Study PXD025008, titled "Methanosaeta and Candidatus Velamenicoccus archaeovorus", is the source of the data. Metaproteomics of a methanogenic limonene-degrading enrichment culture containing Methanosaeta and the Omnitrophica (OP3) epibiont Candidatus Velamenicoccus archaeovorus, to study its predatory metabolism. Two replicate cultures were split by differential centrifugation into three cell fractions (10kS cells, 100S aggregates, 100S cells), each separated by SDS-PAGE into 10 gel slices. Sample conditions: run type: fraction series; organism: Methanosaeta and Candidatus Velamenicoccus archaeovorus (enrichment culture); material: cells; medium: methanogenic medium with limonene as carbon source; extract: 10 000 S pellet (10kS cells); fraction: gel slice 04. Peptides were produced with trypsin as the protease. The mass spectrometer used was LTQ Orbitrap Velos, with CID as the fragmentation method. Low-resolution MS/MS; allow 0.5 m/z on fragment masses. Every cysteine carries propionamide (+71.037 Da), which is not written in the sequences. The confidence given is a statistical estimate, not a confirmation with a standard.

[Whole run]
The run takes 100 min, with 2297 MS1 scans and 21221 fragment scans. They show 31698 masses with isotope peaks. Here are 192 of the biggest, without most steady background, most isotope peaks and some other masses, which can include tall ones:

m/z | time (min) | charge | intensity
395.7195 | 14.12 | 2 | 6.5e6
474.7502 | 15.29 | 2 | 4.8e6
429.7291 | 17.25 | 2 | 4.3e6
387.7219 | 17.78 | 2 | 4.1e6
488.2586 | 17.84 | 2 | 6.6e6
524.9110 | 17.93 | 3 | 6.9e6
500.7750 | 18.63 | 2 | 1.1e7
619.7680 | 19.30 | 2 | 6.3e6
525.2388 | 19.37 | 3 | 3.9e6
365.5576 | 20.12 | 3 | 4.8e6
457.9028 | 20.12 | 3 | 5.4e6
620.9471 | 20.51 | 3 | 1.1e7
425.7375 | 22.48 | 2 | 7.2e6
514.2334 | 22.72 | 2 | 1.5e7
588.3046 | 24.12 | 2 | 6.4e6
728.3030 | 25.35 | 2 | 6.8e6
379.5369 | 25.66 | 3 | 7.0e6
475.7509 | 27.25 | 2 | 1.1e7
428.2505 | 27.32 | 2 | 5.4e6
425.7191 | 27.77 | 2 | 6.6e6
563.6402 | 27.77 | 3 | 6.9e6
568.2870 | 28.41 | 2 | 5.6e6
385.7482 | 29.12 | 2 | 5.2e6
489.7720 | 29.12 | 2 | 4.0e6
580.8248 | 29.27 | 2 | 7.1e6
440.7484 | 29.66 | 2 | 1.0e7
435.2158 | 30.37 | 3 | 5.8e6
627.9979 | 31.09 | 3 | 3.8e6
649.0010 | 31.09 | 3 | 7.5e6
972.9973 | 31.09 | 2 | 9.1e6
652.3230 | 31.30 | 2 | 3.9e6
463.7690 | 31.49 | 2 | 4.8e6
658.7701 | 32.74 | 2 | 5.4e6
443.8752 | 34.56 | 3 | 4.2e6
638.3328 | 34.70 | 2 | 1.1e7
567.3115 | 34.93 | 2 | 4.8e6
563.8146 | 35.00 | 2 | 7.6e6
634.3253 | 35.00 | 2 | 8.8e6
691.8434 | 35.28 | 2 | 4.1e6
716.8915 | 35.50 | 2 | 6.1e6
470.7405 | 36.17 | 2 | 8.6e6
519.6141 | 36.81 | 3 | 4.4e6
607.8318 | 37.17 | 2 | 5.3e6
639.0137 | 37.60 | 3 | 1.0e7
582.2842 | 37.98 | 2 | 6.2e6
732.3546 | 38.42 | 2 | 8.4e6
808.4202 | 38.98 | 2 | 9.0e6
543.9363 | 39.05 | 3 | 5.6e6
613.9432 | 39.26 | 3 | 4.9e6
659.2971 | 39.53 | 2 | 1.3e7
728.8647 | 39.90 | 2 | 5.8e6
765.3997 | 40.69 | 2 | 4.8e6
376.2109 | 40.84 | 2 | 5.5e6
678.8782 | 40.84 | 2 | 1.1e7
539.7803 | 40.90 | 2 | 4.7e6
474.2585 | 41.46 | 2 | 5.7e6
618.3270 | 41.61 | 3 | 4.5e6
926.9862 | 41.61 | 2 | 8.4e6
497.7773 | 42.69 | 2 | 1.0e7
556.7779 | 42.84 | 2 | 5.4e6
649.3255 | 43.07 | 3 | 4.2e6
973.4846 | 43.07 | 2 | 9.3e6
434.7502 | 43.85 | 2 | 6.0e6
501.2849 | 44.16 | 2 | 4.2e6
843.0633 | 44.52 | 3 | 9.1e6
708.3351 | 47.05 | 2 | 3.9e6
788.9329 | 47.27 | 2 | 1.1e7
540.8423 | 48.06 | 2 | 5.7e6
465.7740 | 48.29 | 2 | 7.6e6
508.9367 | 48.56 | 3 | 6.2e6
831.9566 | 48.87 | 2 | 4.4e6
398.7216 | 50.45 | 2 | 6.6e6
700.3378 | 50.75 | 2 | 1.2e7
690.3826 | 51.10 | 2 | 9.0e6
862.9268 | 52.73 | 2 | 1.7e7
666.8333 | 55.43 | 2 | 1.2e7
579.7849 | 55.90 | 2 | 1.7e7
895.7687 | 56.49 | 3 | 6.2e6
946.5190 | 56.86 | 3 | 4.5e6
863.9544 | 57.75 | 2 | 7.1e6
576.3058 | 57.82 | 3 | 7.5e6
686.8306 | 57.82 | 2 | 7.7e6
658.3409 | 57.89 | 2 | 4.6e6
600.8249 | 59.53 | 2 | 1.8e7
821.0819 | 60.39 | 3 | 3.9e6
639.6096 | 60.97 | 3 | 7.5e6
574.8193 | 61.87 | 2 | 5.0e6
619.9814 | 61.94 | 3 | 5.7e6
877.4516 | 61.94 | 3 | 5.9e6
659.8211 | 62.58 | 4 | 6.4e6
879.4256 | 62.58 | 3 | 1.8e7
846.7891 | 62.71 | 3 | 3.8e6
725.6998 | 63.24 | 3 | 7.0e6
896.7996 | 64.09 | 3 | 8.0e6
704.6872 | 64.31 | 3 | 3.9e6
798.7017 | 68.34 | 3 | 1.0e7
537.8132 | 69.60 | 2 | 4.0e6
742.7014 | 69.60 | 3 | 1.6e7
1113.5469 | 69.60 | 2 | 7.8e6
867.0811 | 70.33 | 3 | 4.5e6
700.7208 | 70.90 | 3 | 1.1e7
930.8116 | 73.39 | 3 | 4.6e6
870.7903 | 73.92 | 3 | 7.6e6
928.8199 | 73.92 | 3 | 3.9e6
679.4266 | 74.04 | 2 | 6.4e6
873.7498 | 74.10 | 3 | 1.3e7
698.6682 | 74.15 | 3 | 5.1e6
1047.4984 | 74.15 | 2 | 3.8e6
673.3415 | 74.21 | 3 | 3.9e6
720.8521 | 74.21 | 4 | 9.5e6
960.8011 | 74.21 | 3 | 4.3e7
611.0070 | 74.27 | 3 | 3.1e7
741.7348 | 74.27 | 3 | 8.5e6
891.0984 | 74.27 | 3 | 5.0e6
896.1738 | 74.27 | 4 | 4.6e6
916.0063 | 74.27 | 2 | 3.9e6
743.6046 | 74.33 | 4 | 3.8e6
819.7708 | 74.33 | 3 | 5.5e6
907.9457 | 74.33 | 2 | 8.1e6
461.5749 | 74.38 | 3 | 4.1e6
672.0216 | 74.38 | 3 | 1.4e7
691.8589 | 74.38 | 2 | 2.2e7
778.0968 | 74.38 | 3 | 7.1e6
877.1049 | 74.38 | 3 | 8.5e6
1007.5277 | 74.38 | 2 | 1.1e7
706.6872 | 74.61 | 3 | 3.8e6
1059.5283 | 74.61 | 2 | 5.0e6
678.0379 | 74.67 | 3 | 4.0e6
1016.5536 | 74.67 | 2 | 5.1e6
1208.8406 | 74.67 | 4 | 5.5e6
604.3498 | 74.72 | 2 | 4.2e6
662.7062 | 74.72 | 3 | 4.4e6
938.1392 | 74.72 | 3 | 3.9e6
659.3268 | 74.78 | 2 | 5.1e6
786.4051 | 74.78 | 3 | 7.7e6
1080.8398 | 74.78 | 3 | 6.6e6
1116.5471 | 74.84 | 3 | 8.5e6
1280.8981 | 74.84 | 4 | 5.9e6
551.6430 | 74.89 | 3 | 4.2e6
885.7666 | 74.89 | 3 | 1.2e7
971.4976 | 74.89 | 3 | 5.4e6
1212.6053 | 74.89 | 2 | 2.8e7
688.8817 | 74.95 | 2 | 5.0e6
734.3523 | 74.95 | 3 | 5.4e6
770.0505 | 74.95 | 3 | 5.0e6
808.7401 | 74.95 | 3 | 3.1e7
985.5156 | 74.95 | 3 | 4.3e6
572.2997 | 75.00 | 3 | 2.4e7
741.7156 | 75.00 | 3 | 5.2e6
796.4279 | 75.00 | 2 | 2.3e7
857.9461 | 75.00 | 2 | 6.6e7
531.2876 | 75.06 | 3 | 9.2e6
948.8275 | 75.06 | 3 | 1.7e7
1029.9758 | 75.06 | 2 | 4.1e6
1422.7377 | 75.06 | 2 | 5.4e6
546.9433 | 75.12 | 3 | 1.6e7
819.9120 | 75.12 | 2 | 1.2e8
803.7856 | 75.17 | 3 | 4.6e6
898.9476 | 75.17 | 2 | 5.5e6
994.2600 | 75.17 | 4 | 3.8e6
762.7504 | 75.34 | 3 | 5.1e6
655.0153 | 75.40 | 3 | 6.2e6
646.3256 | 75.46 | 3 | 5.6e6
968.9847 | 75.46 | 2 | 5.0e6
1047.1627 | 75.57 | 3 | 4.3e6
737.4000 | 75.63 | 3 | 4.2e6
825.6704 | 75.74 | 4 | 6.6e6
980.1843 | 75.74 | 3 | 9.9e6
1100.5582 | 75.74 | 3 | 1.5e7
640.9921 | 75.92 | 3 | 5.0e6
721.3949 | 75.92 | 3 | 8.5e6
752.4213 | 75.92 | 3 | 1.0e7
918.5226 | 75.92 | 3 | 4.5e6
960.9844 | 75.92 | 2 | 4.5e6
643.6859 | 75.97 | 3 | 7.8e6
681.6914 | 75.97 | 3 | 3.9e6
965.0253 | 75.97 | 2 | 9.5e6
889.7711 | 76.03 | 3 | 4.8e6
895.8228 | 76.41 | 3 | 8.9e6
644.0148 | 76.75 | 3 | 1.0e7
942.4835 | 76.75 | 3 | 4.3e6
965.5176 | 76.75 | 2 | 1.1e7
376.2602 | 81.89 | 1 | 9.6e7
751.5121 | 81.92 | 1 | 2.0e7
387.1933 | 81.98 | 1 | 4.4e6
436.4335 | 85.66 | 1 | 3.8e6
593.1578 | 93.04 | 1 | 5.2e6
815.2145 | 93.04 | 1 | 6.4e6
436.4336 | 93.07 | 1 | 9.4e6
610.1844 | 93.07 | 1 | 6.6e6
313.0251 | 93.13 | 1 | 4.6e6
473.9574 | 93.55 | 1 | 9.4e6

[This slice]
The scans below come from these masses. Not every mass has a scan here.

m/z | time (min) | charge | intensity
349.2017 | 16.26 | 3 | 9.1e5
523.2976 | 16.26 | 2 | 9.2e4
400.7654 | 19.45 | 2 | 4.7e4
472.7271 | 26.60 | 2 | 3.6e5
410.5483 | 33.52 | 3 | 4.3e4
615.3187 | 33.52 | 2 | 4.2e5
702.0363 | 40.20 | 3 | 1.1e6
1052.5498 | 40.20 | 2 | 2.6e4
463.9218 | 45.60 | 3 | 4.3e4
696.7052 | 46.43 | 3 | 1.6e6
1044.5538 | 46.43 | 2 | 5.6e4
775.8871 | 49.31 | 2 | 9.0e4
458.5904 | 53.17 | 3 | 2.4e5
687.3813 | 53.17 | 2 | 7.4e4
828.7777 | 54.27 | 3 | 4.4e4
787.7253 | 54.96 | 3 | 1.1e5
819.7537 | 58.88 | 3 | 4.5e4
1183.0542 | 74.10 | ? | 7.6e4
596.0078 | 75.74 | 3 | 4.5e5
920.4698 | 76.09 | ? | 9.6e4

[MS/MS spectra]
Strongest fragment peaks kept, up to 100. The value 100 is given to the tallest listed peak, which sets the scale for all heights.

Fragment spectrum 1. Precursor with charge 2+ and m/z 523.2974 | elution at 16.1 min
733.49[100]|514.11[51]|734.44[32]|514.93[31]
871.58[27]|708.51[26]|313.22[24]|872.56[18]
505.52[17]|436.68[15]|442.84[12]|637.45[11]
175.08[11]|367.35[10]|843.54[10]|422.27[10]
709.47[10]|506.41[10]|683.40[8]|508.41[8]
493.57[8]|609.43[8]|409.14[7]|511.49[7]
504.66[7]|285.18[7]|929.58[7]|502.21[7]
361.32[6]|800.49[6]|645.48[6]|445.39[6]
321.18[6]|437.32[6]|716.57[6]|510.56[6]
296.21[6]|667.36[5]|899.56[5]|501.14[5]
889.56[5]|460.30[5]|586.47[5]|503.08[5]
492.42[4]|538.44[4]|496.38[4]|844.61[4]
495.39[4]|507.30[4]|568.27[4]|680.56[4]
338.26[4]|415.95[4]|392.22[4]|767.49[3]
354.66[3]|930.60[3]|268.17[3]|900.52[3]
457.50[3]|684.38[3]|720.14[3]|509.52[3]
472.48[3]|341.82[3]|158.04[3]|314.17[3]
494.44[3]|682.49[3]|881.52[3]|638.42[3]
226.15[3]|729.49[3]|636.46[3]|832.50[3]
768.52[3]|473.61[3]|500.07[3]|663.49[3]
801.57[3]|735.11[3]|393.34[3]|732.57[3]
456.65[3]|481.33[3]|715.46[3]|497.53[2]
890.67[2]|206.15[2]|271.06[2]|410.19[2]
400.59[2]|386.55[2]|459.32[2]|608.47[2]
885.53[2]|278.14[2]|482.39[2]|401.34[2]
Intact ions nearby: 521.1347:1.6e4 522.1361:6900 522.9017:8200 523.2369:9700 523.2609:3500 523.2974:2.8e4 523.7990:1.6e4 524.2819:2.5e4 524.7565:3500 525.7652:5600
Top hit: VGRPQVAYR
Probability correct: 99%
Alternatives: none close
Fragment annotation: 175.08 [y1], 338.26 [y2], 508.41 [y4], 636.46 [y5], 733.49 [y6], 367.35 [y6^2+], 889.56 [y7], 313.22 [b3], 538.44 [b5], 637.45 [b6], 708.51 [b7], 871.58 [b8], 321.18 [y2-NH3], 929.58 [y8-NH3], 296.21 [b3-NH3], 843.54 [a8], 514.11 [parent-H2O^2+], 509.52 [y4 13C], 638.42 [b6 13C], 709.47 [b7 13C], 734.44 [y6 13C], 890.67 [y7 13C], 930.60 [y8-NH3 13C]

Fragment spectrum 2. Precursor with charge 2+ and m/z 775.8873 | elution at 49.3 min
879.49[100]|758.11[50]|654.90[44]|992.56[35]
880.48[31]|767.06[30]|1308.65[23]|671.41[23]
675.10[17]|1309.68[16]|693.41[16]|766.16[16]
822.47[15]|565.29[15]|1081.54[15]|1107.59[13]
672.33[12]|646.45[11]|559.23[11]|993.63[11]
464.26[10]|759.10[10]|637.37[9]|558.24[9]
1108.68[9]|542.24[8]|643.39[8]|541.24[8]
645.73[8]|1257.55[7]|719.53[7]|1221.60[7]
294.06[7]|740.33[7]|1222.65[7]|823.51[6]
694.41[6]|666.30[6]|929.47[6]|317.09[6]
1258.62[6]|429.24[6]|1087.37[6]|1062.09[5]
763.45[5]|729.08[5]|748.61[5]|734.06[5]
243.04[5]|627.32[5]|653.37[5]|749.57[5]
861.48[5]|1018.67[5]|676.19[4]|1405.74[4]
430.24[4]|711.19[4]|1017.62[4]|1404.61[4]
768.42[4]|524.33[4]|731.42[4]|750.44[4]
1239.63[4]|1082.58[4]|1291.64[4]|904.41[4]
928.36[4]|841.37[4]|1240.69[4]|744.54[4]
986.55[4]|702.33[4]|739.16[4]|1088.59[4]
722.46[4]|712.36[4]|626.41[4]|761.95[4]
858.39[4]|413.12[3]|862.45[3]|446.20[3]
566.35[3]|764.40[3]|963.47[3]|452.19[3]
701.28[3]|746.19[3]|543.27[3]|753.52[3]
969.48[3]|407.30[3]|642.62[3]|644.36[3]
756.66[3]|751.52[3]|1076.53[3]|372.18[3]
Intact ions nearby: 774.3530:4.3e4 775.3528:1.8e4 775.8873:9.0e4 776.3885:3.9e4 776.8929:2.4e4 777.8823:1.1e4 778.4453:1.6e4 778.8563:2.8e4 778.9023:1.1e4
Top hit: LESNDLGEQTGLFK
Probability correct: 99%
Alternatives: none close
Fragment annotation: 407.30 [y3], 464.26 [y4], 565.29 [y5], 693.41 [y6], 822.47 [y7], 879.49 [y8], 992.56 [y9], 1107.59 [y10], 1221.60 [y11], 1308.65 [y12], 654.90 [y12^2+], 559.23 [b5], 672.33 [b6], 858.39 [b8], 986.55 [b9], 1257.55 [b12], 1404.61 [b13], 861.48 [y8-H2O], 1291.64 [y12-NH3], 541.24 [b5-H2O], 542.24 [b5-NH3], 841.37 [b8-NH3], 969.48 [b9-NH3], 1239.63 [b12-H2O], 767.06 [parent-H2O^2+], 543.27 [b5-NH3 13C], 566.35 [y5 13C], 694.41 [y6 13C], 823.51 [y7 13C], 880.48 [y8 13C], 993.63 [y9 13C], 1108.68 [y10 13C], 1222.65 [y11 13C], 1258.62 [b12 13C], 1309.68 [y12 13C], 1405.74 [b13 13C]

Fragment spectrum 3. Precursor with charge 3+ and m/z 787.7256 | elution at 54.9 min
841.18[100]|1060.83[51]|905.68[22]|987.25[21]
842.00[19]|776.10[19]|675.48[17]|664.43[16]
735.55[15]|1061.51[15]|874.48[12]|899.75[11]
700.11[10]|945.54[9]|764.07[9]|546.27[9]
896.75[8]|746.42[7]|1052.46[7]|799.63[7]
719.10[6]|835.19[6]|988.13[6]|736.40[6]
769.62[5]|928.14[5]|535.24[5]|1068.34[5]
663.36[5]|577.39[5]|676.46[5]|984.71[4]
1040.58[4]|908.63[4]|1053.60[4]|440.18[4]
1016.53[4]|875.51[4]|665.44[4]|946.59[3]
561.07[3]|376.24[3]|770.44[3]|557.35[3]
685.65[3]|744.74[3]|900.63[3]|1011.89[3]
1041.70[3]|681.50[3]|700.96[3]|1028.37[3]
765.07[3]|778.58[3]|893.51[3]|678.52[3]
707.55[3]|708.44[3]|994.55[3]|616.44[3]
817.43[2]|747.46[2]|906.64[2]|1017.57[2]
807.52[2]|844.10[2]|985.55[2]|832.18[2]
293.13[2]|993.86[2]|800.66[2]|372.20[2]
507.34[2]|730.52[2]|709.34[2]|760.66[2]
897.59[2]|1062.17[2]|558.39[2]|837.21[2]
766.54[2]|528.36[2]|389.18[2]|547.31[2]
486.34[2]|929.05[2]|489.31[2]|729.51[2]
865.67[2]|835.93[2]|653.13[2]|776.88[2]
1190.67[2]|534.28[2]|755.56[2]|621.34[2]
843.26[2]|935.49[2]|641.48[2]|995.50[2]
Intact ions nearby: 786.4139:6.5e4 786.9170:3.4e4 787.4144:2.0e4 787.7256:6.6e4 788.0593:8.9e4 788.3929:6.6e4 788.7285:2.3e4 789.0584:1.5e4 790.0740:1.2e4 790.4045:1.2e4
Top hit: QIFYEPFSPVHAAGAAEGISNR
Probability correct: 99%
Alternatives: none close
Fragment annotation: 376.24 [y3], 546.27 [y5], 746.42 [y7], 817.43 [y8], 874.48 [y9], 945.54 [y10], 1016.53 [y11], 577.39 [y12^2+], 841.18 [y17^2+], 905.68 [y18^2+], 987.25 [y19^2+], 1060.83 [y20^2+], 681.50 [b5], 372.20 [b3-NH3], 663.36 [b5-H2O], 994.55 [b8-H2O], 700.11 [b12-H2O^2+], 735.55 [b13-H2O^2+], 764.07 [b14-H2O^2+], 899.75 [b17-H2O^2+], 664.43 [b11-H2O^2+ or b5-NH3], 675.48 [y14^2+ or y6], 547.31 [y5 13C], 747.46 [y7 13C], 875.51 [y9 13C], 946.59 [y10 13C], 995.50 [b8-H2O 13C], 1017.57 [y11 13C]

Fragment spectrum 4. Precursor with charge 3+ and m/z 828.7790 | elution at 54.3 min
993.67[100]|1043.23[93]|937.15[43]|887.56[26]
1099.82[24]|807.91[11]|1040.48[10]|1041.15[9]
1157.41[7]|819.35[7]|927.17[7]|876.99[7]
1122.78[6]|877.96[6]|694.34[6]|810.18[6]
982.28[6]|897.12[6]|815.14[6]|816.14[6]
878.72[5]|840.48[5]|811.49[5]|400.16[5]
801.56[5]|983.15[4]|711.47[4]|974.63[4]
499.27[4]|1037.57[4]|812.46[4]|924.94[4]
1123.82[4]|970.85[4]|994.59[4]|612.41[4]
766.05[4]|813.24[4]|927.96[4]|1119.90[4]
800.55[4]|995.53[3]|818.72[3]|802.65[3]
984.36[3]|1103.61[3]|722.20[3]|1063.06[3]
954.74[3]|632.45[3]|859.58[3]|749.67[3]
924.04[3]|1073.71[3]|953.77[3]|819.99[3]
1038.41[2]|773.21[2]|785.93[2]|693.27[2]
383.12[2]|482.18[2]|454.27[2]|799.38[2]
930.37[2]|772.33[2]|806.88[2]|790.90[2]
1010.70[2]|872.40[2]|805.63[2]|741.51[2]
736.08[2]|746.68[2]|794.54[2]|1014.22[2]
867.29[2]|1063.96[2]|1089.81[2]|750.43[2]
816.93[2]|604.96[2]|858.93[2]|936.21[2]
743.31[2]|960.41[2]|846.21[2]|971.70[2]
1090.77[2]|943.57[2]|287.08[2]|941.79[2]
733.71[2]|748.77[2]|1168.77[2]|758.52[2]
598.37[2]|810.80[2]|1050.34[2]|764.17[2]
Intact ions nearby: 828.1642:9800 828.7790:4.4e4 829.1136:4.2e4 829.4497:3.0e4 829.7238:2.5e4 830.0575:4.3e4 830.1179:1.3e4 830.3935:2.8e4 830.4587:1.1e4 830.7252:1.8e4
Top hit: NGDIVIVDGASGTVIVSPDADTLKK
Probability correct: 98%
Alternatives: none close
Fragment annotation: 974.63 [y9], 1073.71 [y10], 937.15 [y19^2+], 993.67 [y20^2+], 1043.23 [y21^2+], 1099.82 [y22^2+], 400.16 [b4], 499.27 [b5], 612.41 [b6], 711.47 [b7], 887.56 [y8 or y18^2+], 1040.48 [b22-H2O^2+ or b22-NH3^2+]

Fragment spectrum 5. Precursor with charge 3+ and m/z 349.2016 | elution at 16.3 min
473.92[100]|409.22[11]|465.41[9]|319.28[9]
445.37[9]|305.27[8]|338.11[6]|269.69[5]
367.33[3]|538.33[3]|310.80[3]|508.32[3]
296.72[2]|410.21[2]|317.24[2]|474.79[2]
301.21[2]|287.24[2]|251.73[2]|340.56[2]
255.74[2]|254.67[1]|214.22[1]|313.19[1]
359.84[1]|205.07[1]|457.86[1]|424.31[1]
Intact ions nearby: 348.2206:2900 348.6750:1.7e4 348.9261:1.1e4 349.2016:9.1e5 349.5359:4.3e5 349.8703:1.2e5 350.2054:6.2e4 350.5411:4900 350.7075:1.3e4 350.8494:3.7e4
Same neutral mass as scan 1, at another charge and at about the same time. The peaks in common include that scan's b5, y2, y4 and y6^2+.
Top hit: VGRPQVAYR
Probability correct: 99%
Alternatives: none close
Fragment annotation: 338.11 [y2], 409.22 [y3], 508.32 [y4], 367.33 [y6^2+], 445.37 [y7^2+], 473.92 [y8^2+], 538.33 [b5], 269.69 [b5^2+], 319.28 [b6^2+], 465.41 [y8-NH3^2+]

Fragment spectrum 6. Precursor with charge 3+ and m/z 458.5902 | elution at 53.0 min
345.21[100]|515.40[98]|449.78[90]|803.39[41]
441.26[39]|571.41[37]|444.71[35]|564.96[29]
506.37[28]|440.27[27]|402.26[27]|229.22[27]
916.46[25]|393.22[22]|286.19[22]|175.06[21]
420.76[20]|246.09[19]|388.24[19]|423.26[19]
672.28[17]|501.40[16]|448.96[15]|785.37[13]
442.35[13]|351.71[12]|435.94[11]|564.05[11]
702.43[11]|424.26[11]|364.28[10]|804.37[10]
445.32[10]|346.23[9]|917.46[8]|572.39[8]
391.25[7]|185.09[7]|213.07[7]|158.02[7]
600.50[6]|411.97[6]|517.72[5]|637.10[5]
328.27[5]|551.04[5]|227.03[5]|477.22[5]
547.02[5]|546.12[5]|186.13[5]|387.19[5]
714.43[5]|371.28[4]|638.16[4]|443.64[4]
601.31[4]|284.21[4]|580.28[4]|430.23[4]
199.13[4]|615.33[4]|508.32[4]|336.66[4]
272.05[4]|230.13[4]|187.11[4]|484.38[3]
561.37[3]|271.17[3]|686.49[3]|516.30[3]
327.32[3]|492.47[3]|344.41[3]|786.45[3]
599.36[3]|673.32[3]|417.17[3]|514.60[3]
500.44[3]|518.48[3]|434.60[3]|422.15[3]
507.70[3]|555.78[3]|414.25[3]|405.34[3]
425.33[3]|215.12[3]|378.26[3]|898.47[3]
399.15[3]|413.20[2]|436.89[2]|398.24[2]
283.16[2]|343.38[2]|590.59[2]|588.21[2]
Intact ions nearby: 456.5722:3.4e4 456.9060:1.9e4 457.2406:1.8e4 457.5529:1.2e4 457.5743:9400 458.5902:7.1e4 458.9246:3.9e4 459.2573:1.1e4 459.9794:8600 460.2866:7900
Top hit: TLRDDAMLLVAR
Probability correct: 99%
Alternatives: none close
Fragment annotation: 175.06 [y1], 246.09 [y2], 345.21 [y3], 571.41 [y5], 286.19 [y5^2+], 702.43 [y6], 351.71 [y6^2+], 444.71 [y8^2+], 580.28 [y10^2+], 215.12 [b2], 371.28 [b3], 672.28 [b6], 336.66 [b6^2+], 803.39 [b7], 402.26 [b7^2+], 916.46 [b8], 515.40 [b9^2+], 564.96 [b10^2+], 440.27 [y4-H2O], 441.26 [y4-NH3], 435.94 [y8-H2O^2+], 785.37 [b7-H2O], 393.22 [b7-H2O^2+], 449.78 [b8-H2O^2+], 506.37 [b9-H2O^2+], 442.35 [y4-NH3 13C], 572.39 [y5 13C], 673.32 [b6 13C], 786.45 [b7-H2O 13C], 804.37 [b7 13C], 917.46 [b8 13C]

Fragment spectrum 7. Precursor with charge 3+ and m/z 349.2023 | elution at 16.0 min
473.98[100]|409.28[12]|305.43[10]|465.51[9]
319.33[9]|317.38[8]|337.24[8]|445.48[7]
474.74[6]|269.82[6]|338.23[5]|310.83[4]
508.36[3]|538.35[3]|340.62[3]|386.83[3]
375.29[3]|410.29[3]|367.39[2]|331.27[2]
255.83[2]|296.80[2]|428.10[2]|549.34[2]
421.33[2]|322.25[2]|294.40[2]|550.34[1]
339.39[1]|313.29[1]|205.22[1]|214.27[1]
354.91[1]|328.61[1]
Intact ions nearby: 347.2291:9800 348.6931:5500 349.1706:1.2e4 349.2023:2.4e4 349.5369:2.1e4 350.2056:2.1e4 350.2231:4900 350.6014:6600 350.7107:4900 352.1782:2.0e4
Same precursor as scan 5 and at about the same time. Recurring here: scan 5's b5, b5^2+, b6^2+, y3, y4, y6^2+, y7^2+ and y8^2+.
Top hit: VGRPQVAYR
Probability correct: 99%
Alternatives: none close
Fragment annotation: 409.28 [y3], 508.36 [y4], 367.39 [y6^2+], 445.48 [y7^2+], 473.98 [y8^2+], 538.35 [b5], 269.82 [b5^2+], 319.33 [b6^2+], 465.51 [y8-NH3^2+]

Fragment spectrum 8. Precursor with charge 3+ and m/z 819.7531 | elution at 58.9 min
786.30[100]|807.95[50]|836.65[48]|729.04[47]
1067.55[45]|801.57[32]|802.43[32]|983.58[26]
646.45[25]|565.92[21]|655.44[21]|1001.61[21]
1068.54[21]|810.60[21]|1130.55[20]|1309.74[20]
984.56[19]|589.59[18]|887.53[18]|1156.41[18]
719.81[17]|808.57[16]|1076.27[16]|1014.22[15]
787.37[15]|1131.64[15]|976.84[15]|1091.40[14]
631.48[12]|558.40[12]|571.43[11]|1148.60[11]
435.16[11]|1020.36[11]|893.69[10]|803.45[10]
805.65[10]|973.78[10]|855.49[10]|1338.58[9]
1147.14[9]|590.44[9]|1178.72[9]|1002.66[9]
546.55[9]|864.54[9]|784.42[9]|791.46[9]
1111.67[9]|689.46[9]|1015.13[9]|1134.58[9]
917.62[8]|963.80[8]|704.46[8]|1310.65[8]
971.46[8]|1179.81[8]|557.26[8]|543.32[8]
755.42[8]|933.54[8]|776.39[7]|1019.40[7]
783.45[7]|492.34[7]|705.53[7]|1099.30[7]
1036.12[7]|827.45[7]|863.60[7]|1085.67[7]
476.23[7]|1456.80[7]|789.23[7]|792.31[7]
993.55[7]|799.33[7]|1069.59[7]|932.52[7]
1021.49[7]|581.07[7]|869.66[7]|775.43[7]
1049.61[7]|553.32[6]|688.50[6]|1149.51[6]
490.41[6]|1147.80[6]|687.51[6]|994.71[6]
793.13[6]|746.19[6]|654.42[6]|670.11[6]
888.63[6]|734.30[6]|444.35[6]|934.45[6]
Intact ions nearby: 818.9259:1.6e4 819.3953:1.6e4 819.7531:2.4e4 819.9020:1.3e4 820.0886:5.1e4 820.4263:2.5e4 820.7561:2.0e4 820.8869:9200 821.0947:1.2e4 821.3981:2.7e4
Top hit: LVRPYLYDASMFNTPSAEIAAK
Probability correct: 99%
Alternatives: none close
Fragment annotation: 689.46 [y7], 887.53 [y9], 1001.61 [y10], 1148.60 [y11], 546.55 [b9^2+], 1178.72 [b10], 1309.74 [b11], 655.44 [b11^2+], 1456.80 [b12], 729.04 [b12^2+], 836.65 [b14^2+], 1156.41 [b21^2+], 983.58 [y10-H2O], 646.45 [b11-H2O^2+], 1076.27 [b19-H2O^2+], 1111.67 [b20-H2O^2+], 1147.14 [b21-H2O^2+], 719.81 [y14^2+ or b12-H2O^2+], 786.30 [y8 or b13^2+], 984.56 [y10-H2O 13C], 1002.66 [y10 13C], 1149.51 [y11 13C], 1179.81 [b10 13C], 1310.65 [b11 13C]

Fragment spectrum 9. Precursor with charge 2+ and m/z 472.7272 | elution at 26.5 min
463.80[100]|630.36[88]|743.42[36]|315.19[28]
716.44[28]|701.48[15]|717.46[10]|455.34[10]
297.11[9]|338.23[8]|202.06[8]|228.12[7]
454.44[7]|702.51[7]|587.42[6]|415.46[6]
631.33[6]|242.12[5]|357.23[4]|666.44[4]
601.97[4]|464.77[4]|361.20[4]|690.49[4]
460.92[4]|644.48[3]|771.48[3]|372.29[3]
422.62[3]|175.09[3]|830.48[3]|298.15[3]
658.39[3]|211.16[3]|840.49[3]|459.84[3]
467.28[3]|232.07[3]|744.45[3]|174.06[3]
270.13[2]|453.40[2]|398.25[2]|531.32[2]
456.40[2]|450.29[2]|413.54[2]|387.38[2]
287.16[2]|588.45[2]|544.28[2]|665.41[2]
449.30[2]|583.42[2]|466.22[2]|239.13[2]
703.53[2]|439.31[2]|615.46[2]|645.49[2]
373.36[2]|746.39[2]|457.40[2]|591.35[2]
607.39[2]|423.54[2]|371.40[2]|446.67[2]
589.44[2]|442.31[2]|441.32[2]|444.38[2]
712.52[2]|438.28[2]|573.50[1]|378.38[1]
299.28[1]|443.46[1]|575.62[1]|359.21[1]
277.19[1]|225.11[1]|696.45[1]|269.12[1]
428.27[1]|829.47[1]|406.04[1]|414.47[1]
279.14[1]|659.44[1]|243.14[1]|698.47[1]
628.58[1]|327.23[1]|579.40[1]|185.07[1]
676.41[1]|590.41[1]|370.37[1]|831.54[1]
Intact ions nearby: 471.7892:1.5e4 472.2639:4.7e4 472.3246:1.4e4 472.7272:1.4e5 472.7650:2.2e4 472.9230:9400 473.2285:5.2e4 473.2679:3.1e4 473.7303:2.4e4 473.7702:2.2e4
Top hit: LQDYSYR
Probability correct: 25%
Alternatives: anything else 75%
Fragment annotation: 175.09 [y1], 338.23 [y2], 242.12 [b2], 357.23 [b3], 463.80 [parent-H2O^2+]

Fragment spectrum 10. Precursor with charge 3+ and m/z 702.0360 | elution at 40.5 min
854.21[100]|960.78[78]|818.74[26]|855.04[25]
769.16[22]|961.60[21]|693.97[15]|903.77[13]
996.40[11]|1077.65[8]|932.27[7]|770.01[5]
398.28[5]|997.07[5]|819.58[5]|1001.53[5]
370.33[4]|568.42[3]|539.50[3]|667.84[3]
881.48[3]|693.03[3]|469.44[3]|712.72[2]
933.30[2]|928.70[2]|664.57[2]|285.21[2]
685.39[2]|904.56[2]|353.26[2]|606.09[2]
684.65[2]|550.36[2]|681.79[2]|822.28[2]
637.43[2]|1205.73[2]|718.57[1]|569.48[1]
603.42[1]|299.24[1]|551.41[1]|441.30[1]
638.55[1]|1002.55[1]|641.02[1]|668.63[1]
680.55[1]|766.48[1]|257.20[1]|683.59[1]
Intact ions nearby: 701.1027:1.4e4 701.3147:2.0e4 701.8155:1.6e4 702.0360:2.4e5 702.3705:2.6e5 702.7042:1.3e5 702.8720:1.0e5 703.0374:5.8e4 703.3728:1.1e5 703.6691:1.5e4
Top hit: LAGGVAVINVGAATETEM[Oxidation]KEK
Probability correct: 99%
Alternatives: none close
Fragment annotation: 769.16 [y14^2+], 818.74 [y15^2+], 854.21 [y16^2+], 903.77 [y17^2+], 932.27 [y18^2+], 960.78 [y19^2+], 996.40 [y20^2+], 398.28 [b5], 469.44 [b6], 568.42 [b7], 370.33 [a5], 569.48 [b7 13C]

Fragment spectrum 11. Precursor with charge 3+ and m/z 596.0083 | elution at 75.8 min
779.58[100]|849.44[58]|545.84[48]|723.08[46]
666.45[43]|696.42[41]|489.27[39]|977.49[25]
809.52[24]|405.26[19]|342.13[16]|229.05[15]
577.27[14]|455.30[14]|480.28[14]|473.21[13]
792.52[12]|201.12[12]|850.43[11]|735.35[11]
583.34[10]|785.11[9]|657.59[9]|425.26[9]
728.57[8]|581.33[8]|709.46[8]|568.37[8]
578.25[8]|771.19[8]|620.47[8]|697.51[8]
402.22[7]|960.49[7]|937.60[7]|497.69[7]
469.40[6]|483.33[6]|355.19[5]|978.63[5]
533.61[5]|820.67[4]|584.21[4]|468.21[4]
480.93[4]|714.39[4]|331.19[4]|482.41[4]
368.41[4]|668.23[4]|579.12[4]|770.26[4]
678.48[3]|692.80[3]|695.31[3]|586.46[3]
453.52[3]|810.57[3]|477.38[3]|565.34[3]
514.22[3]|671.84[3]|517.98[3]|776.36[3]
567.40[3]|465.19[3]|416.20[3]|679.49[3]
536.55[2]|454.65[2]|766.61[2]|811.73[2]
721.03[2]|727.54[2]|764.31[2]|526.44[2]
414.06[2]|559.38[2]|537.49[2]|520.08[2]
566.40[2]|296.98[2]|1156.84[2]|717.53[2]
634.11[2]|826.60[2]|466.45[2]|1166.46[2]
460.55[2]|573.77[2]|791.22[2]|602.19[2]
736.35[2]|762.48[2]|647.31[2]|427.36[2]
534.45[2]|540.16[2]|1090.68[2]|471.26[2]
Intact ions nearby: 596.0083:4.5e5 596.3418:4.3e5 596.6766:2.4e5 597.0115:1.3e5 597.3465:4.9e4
Top hit: DILIQLLQGGDFAALAK
Probability correct: 99%
Alternatives: none close
Fragment annotation: 331.19 [y3], 402.22 [y4], 473.21 [y5], 620.47 [y6], 735.35 [y7], 849.44 [y9], 425.26 [y9^2+], 977.49 [y10], 489.27 [y10^2+], 545.84 [y11^2+], 666.45 [y13^2+], 723.08 [y14^2+], 779.58 [y15^2+], 229.05 [b2], 342.13 [b3], 455.30 [b4], 583.34 [b5], 696.42 [b6], 809.52 [b7], 405.26 [b7^2+], 937.60 [b8], 728.57 [b14^2+], 785.11 [b15^2+], 480.28 [y10-H2O^2+], 565.34 [b5-H2O], 201.12 [a2 or y2-NH3], 657.59 [b12^2+ or y13-H2O^2+], 792.52 [b7-NH3 or y8], 584.21 [b5 13C], 697.51 [b6 13C], 736.35 [y7 13C], 810.57 [b7 13C], 850.43 [y9 13C], 978.63 [y10 13C]

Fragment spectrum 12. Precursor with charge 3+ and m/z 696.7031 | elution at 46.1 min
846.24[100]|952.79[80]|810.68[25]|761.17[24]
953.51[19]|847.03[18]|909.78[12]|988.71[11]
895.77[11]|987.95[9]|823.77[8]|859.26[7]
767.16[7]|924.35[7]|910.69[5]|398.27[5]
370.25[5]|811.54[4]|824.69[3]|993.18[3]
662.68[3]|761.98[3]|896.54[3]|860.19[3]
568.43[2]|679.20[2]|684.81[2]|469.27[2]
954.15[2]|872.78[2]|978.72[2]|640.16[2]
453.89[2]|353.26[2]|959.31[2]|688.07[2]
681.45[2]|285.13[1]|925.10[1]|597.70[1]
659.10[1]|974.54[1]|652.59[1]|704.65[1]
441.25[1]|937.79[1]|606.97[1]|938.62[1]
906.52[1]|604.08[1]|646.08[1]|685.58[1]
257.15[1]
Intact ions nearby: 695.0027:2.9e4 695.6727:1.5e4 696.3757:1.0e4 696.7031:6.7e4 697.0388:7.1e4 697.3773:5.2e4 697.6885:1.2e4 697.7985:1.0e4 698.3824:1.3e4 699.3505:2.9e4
Relative to scan 10, the neutral mass is about 16.00 Da lighter. The peaks in common include that scan's b5, b6 and b7. Shifted by that mass, divided by the ion's charge: that scan's y14^2+ to 761.17, y15^2+ to 810.68, y16^2+ to 846.24, y17^2+ to 895.77, y19^2+ to 952.79.
Top hit: LAGGVAVINVGAATETEMKEK
Probability correct: 99%
Alternatives: none close
Fragment annotation: 761.17 [y14^2+], 810.68 [y15^2+], 846.24 [y16^2+], 895.77 [y17^2+], 952.79 [y19^2+], 987.95 [y20^2+], 398.27 [b5], 469.27 [b6], 568.43 [b7], 662.68 [b15^2+], 370.25 [a5]

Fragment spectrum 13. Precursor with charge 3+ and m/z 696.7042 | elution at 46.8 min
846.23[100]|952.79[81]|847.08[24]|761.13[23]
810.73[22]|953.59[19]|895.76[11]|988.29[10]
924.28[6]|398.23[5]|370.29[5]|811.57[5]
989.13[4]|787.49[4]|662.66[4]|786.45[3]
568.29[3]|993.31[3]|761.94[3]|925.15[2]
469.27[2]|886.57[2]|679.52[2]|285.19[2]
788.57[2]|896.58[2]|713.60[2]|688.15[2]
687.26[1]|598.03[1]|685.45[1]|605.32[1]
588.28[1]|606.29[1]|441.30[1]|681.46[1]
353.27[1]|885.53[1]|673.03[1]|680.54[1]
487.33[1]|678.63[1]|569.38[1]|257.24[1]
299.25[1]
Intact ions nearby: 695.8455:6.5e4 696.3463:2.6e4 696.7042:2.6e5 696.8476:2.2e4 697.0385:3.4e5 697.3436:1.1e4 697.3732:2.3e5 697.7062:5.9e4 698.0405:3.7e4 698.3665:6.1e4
Same precursor as scan 12. The peaks in common include that scan's b7, b15^2+, y14^2+, y15^2+, y16^2+, y17^2+, y19^2+ and y20^2+.
Top hit: LAGGVAVINVGAATETEMKEK
Probability correct: 99%
Alternatives: none close
Fragment annotation: 761.13 [y14^2+], 810.73 [y15^2+], 846.23 [y16^2+], 895.76 [y17^2+], 924.28 [y18^2+], 952.79 [y19^2+], 988.29 [y20^2+], 398.23 [b5], 469.27 [b6], 568.29 [b7], 662.66 [b15^2+], 886.57 [y17-H2O^2+], 370.29 [a5], 569.38 [b7 13C]

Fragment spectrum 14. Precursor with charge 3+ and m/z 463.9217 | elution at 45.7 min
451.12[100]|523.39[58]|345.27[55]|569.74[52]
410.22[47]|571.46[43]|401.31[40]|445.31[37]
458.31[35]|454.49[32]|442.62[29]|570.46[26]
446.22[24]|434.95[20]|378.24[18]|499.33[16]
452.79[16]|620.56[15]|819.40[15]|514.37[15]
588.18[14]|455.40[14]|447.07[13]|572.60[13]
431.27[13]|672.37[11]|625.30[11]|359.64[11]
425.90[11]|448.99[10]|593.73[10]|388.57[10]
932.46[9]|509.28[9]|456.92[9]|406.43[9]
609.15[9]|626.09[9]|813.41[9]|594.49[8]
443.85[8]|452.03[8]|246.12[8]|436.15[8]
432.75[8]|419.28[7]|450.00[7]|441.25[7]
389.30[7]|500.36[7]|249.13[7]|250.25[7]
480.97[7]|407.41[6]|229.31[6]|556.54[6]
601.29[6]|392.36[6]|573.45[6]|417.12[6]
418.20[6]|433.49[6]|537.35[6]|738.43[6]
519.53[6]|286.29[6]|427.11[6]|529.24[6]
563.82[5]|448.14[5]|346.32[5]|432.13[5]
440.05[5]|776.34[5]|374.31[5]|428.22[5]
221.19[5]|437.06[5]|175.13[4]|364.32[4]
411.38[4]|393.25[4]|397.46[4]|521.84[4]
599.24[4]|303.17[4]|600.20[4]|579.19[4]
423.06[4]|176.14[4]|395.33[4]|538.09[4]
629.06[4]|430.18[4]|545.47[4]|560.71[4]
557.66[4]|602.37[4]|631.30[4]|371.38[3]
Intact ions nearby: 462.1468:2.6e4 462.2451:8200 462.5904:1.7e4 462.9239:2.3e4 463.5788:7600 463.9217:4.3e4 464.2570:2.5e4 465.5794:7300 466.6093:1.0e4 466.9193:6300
Against scan 6, the neutral mass is about 15.99 Da heavier. Shared peaks include scan 6's b3, b6, y1, y2, y3 and y5. Moved by the same mass, divided by the ion's charge: scan 6's b7 to 819.40, b7^2+ to 410.22, b8 to 932.46, b9^2+ to 523.39, y6^2+ to 359.64.
Top hit: TLRDDAM[Oxidation]LLVAR
Probability correct: 99%
Alternatives: none close
Fragment annotation: 175.13 [y1], 246.12 [y2], 345.27 [y3], 458.31 [y4], 571.46 [y5], 359.64 [y6^2+], 452.79 [y8^2+], 371.38 [b3], 601.29 [b5], 672.37 [b6], 819.40 [b7], 410.22 [b7^2+], 932.46 [b8], 523.39 [b9^2+], 401.31 [b7-H2O^2+], 514.37 [b9-H2O^2+], 572.60 [y5 13C]

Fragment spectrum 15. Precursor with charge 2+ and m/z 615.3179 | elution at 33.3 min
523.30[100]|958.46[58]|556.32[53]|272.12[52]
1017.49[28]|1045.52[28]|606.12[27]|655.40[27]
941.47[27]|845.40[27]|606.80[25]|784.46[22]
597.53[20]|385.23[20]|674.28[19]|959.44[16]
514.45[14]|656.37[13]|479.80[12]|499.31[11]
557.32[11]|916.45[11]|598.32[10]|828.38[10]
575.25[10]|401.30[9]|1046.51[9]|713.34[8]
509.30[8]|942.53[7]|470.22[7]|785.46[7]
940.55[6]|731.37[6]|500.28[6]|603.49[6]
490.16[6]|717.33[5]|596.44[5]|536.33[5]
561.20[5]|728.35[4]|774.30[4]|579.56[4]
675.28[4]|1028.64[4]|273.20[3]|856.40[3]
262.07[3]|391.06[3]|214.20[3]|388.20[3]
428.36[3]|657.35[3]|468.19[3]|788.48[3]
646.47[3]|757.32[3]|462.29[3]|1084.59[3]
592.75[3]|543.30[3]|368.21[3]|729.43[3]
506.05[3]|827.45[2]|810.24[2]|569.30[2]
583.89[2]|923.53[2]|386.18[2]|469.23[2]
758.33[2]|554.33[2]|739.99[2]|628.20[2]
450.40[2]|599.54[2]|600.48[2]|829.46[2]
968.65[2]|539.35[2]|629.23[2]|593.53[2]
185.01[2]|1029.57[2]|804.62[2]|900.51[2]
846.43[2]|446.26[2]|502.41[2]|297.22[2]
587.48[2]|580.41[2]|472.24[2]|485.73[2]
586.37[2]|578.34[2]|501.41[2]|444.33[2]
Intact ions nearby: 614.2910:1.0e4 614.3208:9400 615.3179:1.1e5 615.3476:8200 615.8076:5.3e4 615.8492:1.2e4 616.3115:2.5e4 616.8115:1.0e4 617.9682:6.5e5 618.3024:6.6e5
Top hit: AISCEVGNLPR
Probability correct: 99%
Alternatives: none close
Fragment annotation: 385.23 [y3], 499.31 [y4], 556.32 [y5], 655.40 [y6], 784.46 [y7], 958.46 [y8], 479.80 [y8^2+], 1045.52 [y9], 523.30 [y9^2+], 575.25 [b5], 674.28 [b6], 731.37 [b7], 845.40 [b8], 368.21 [y3-NH3], 514.45 [y9-H2O^2+], 713.34 [b7-H2O], 827.45 [b8-H2O], 828.38 [b8-NH3], 272.12 [b3 or y2], 941.47 [b9-NH3 or y8-NH3], 386.18 [y3 13C], 557.32 [y5 13C], 656.37 [y6 13C], 675.28 [b6 13C], 785.46 [y7 13C], 829.46 [b8-NH3 13C], 846.43 [b8 13C], 959.44 [y8 13C], 1046.51 [y9 13C]

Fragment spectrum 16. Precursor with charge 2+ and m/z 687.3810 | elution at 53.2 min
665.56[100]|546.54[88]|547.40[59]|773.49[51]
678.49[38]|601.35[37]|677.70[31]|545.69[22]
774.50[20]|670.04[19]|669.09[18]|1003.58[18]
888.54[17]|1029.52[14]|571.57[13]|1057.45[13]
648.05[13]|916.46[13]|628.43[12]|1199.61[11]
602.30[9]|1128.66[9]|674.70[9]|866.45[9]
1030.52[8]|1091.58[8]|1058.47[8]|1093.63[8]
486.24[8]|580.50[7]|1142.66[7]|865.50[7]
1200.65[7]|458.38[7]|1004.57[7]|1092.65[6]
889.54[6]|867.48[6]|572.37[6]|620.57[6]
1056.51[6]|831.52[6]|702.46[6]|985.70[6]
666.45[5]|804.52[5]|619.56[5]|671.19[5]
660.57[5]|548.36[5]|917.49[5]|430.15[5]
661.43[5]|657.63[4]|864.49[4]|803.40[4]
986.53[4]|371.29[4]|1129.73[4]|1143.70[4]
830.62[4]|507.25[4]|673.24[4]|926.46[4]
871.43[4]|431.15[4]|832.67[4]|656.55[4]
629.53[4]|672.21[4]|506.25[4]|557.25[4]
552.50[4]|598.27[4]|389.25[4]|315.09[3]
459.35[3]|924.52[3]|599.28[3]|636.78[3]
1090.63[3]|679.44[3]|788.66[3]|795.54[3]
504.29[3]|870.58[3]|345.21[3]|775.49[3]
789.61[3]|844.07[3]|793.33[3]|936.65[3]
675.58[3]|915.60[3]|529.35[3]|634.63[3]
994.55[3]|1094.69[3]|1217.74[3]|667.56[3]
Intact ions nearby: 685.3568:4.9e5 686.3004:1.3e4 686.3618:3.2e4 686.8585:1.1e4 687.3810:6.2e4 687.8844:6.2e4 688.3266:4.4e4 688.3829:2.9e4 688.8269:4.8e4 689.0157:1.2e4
The same neutral mass as scan 6, in a different charge state and at about the same time. The peaks in common include scan 6's b3, b7, b8, y3 and y6.
Top hit: TLRDDAMLLVAR
Probability correct: 99%
Alternatives: none close
Fragment annotation: 345.21 [y3], 702.46 [y6], 773.49 [y7], 888.54 [y8], 1003.58 [y9], 371.29 [b3], 486.24 [b4], 601.35 [b5], 803.40 [b7], 916.46 [b8], 1029.52 [b9], 1128.66 [b10], 1199.61 [b11], 870.58 [y8-H2O], 1142.66 [y10-NH3], 571.57 [y5 or y10-H2O^2+], 678.49 [parent-H2O^2+], 602.30 [b5 13C], 774.50 [y7 13C], 889.54 [y8 13C], 917.49 [b8 13C], 1004.57 [y9 13C], 1030.52 [b9 13C], 1129.73 [b10 13C], 1143.70 [y10-NH3 13C], 1200.65 [b11 13C]

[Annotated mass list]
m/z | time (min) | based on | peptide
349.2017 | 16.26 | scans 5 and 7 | VGRPQVAYR
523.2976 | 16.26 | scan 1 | VGRPQVAYR
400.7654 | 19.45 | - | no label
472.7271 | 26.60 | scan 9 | LQDYSYR (only a guess)
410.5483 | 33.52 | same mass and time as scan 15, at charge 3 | AISCEVGNLPR
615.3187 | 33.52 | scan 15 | AISCEVGNLPR
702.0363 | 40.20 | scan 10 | LAGGVAVINVGAATETEM[Oxidation]KEK
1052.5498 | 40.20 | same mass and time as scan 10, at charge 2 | LAGGVAVINVGAATETEM[Oxidation]KEK
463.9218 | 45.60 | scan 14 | TLRDDAM[Oxidation]LLVAR
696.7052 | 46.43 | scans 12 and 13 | LAGGVAVINVGAATETEMKEK
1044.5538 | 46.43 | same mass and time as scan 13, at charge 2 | LAGGVAVINVGAATETEMKEK
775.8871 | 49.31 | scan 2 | LESNDLGEQTGLFK
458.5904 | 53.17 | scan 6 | TLRDDAMLLVAR
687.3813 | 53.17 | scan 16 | TLRDDAMLLVAR
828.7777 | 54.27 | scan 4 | NGDIVIVDGASGTVIVSPDADTLKK
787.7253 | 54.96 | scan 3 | QIFYEPFSPVHAAGAAEGISNR
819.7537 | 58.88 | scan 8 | LVRPYLYDASMFNTPSAEIAAK
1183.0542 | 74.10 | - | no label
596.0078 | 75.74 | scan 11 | DILIQLLQGGDFAALAK
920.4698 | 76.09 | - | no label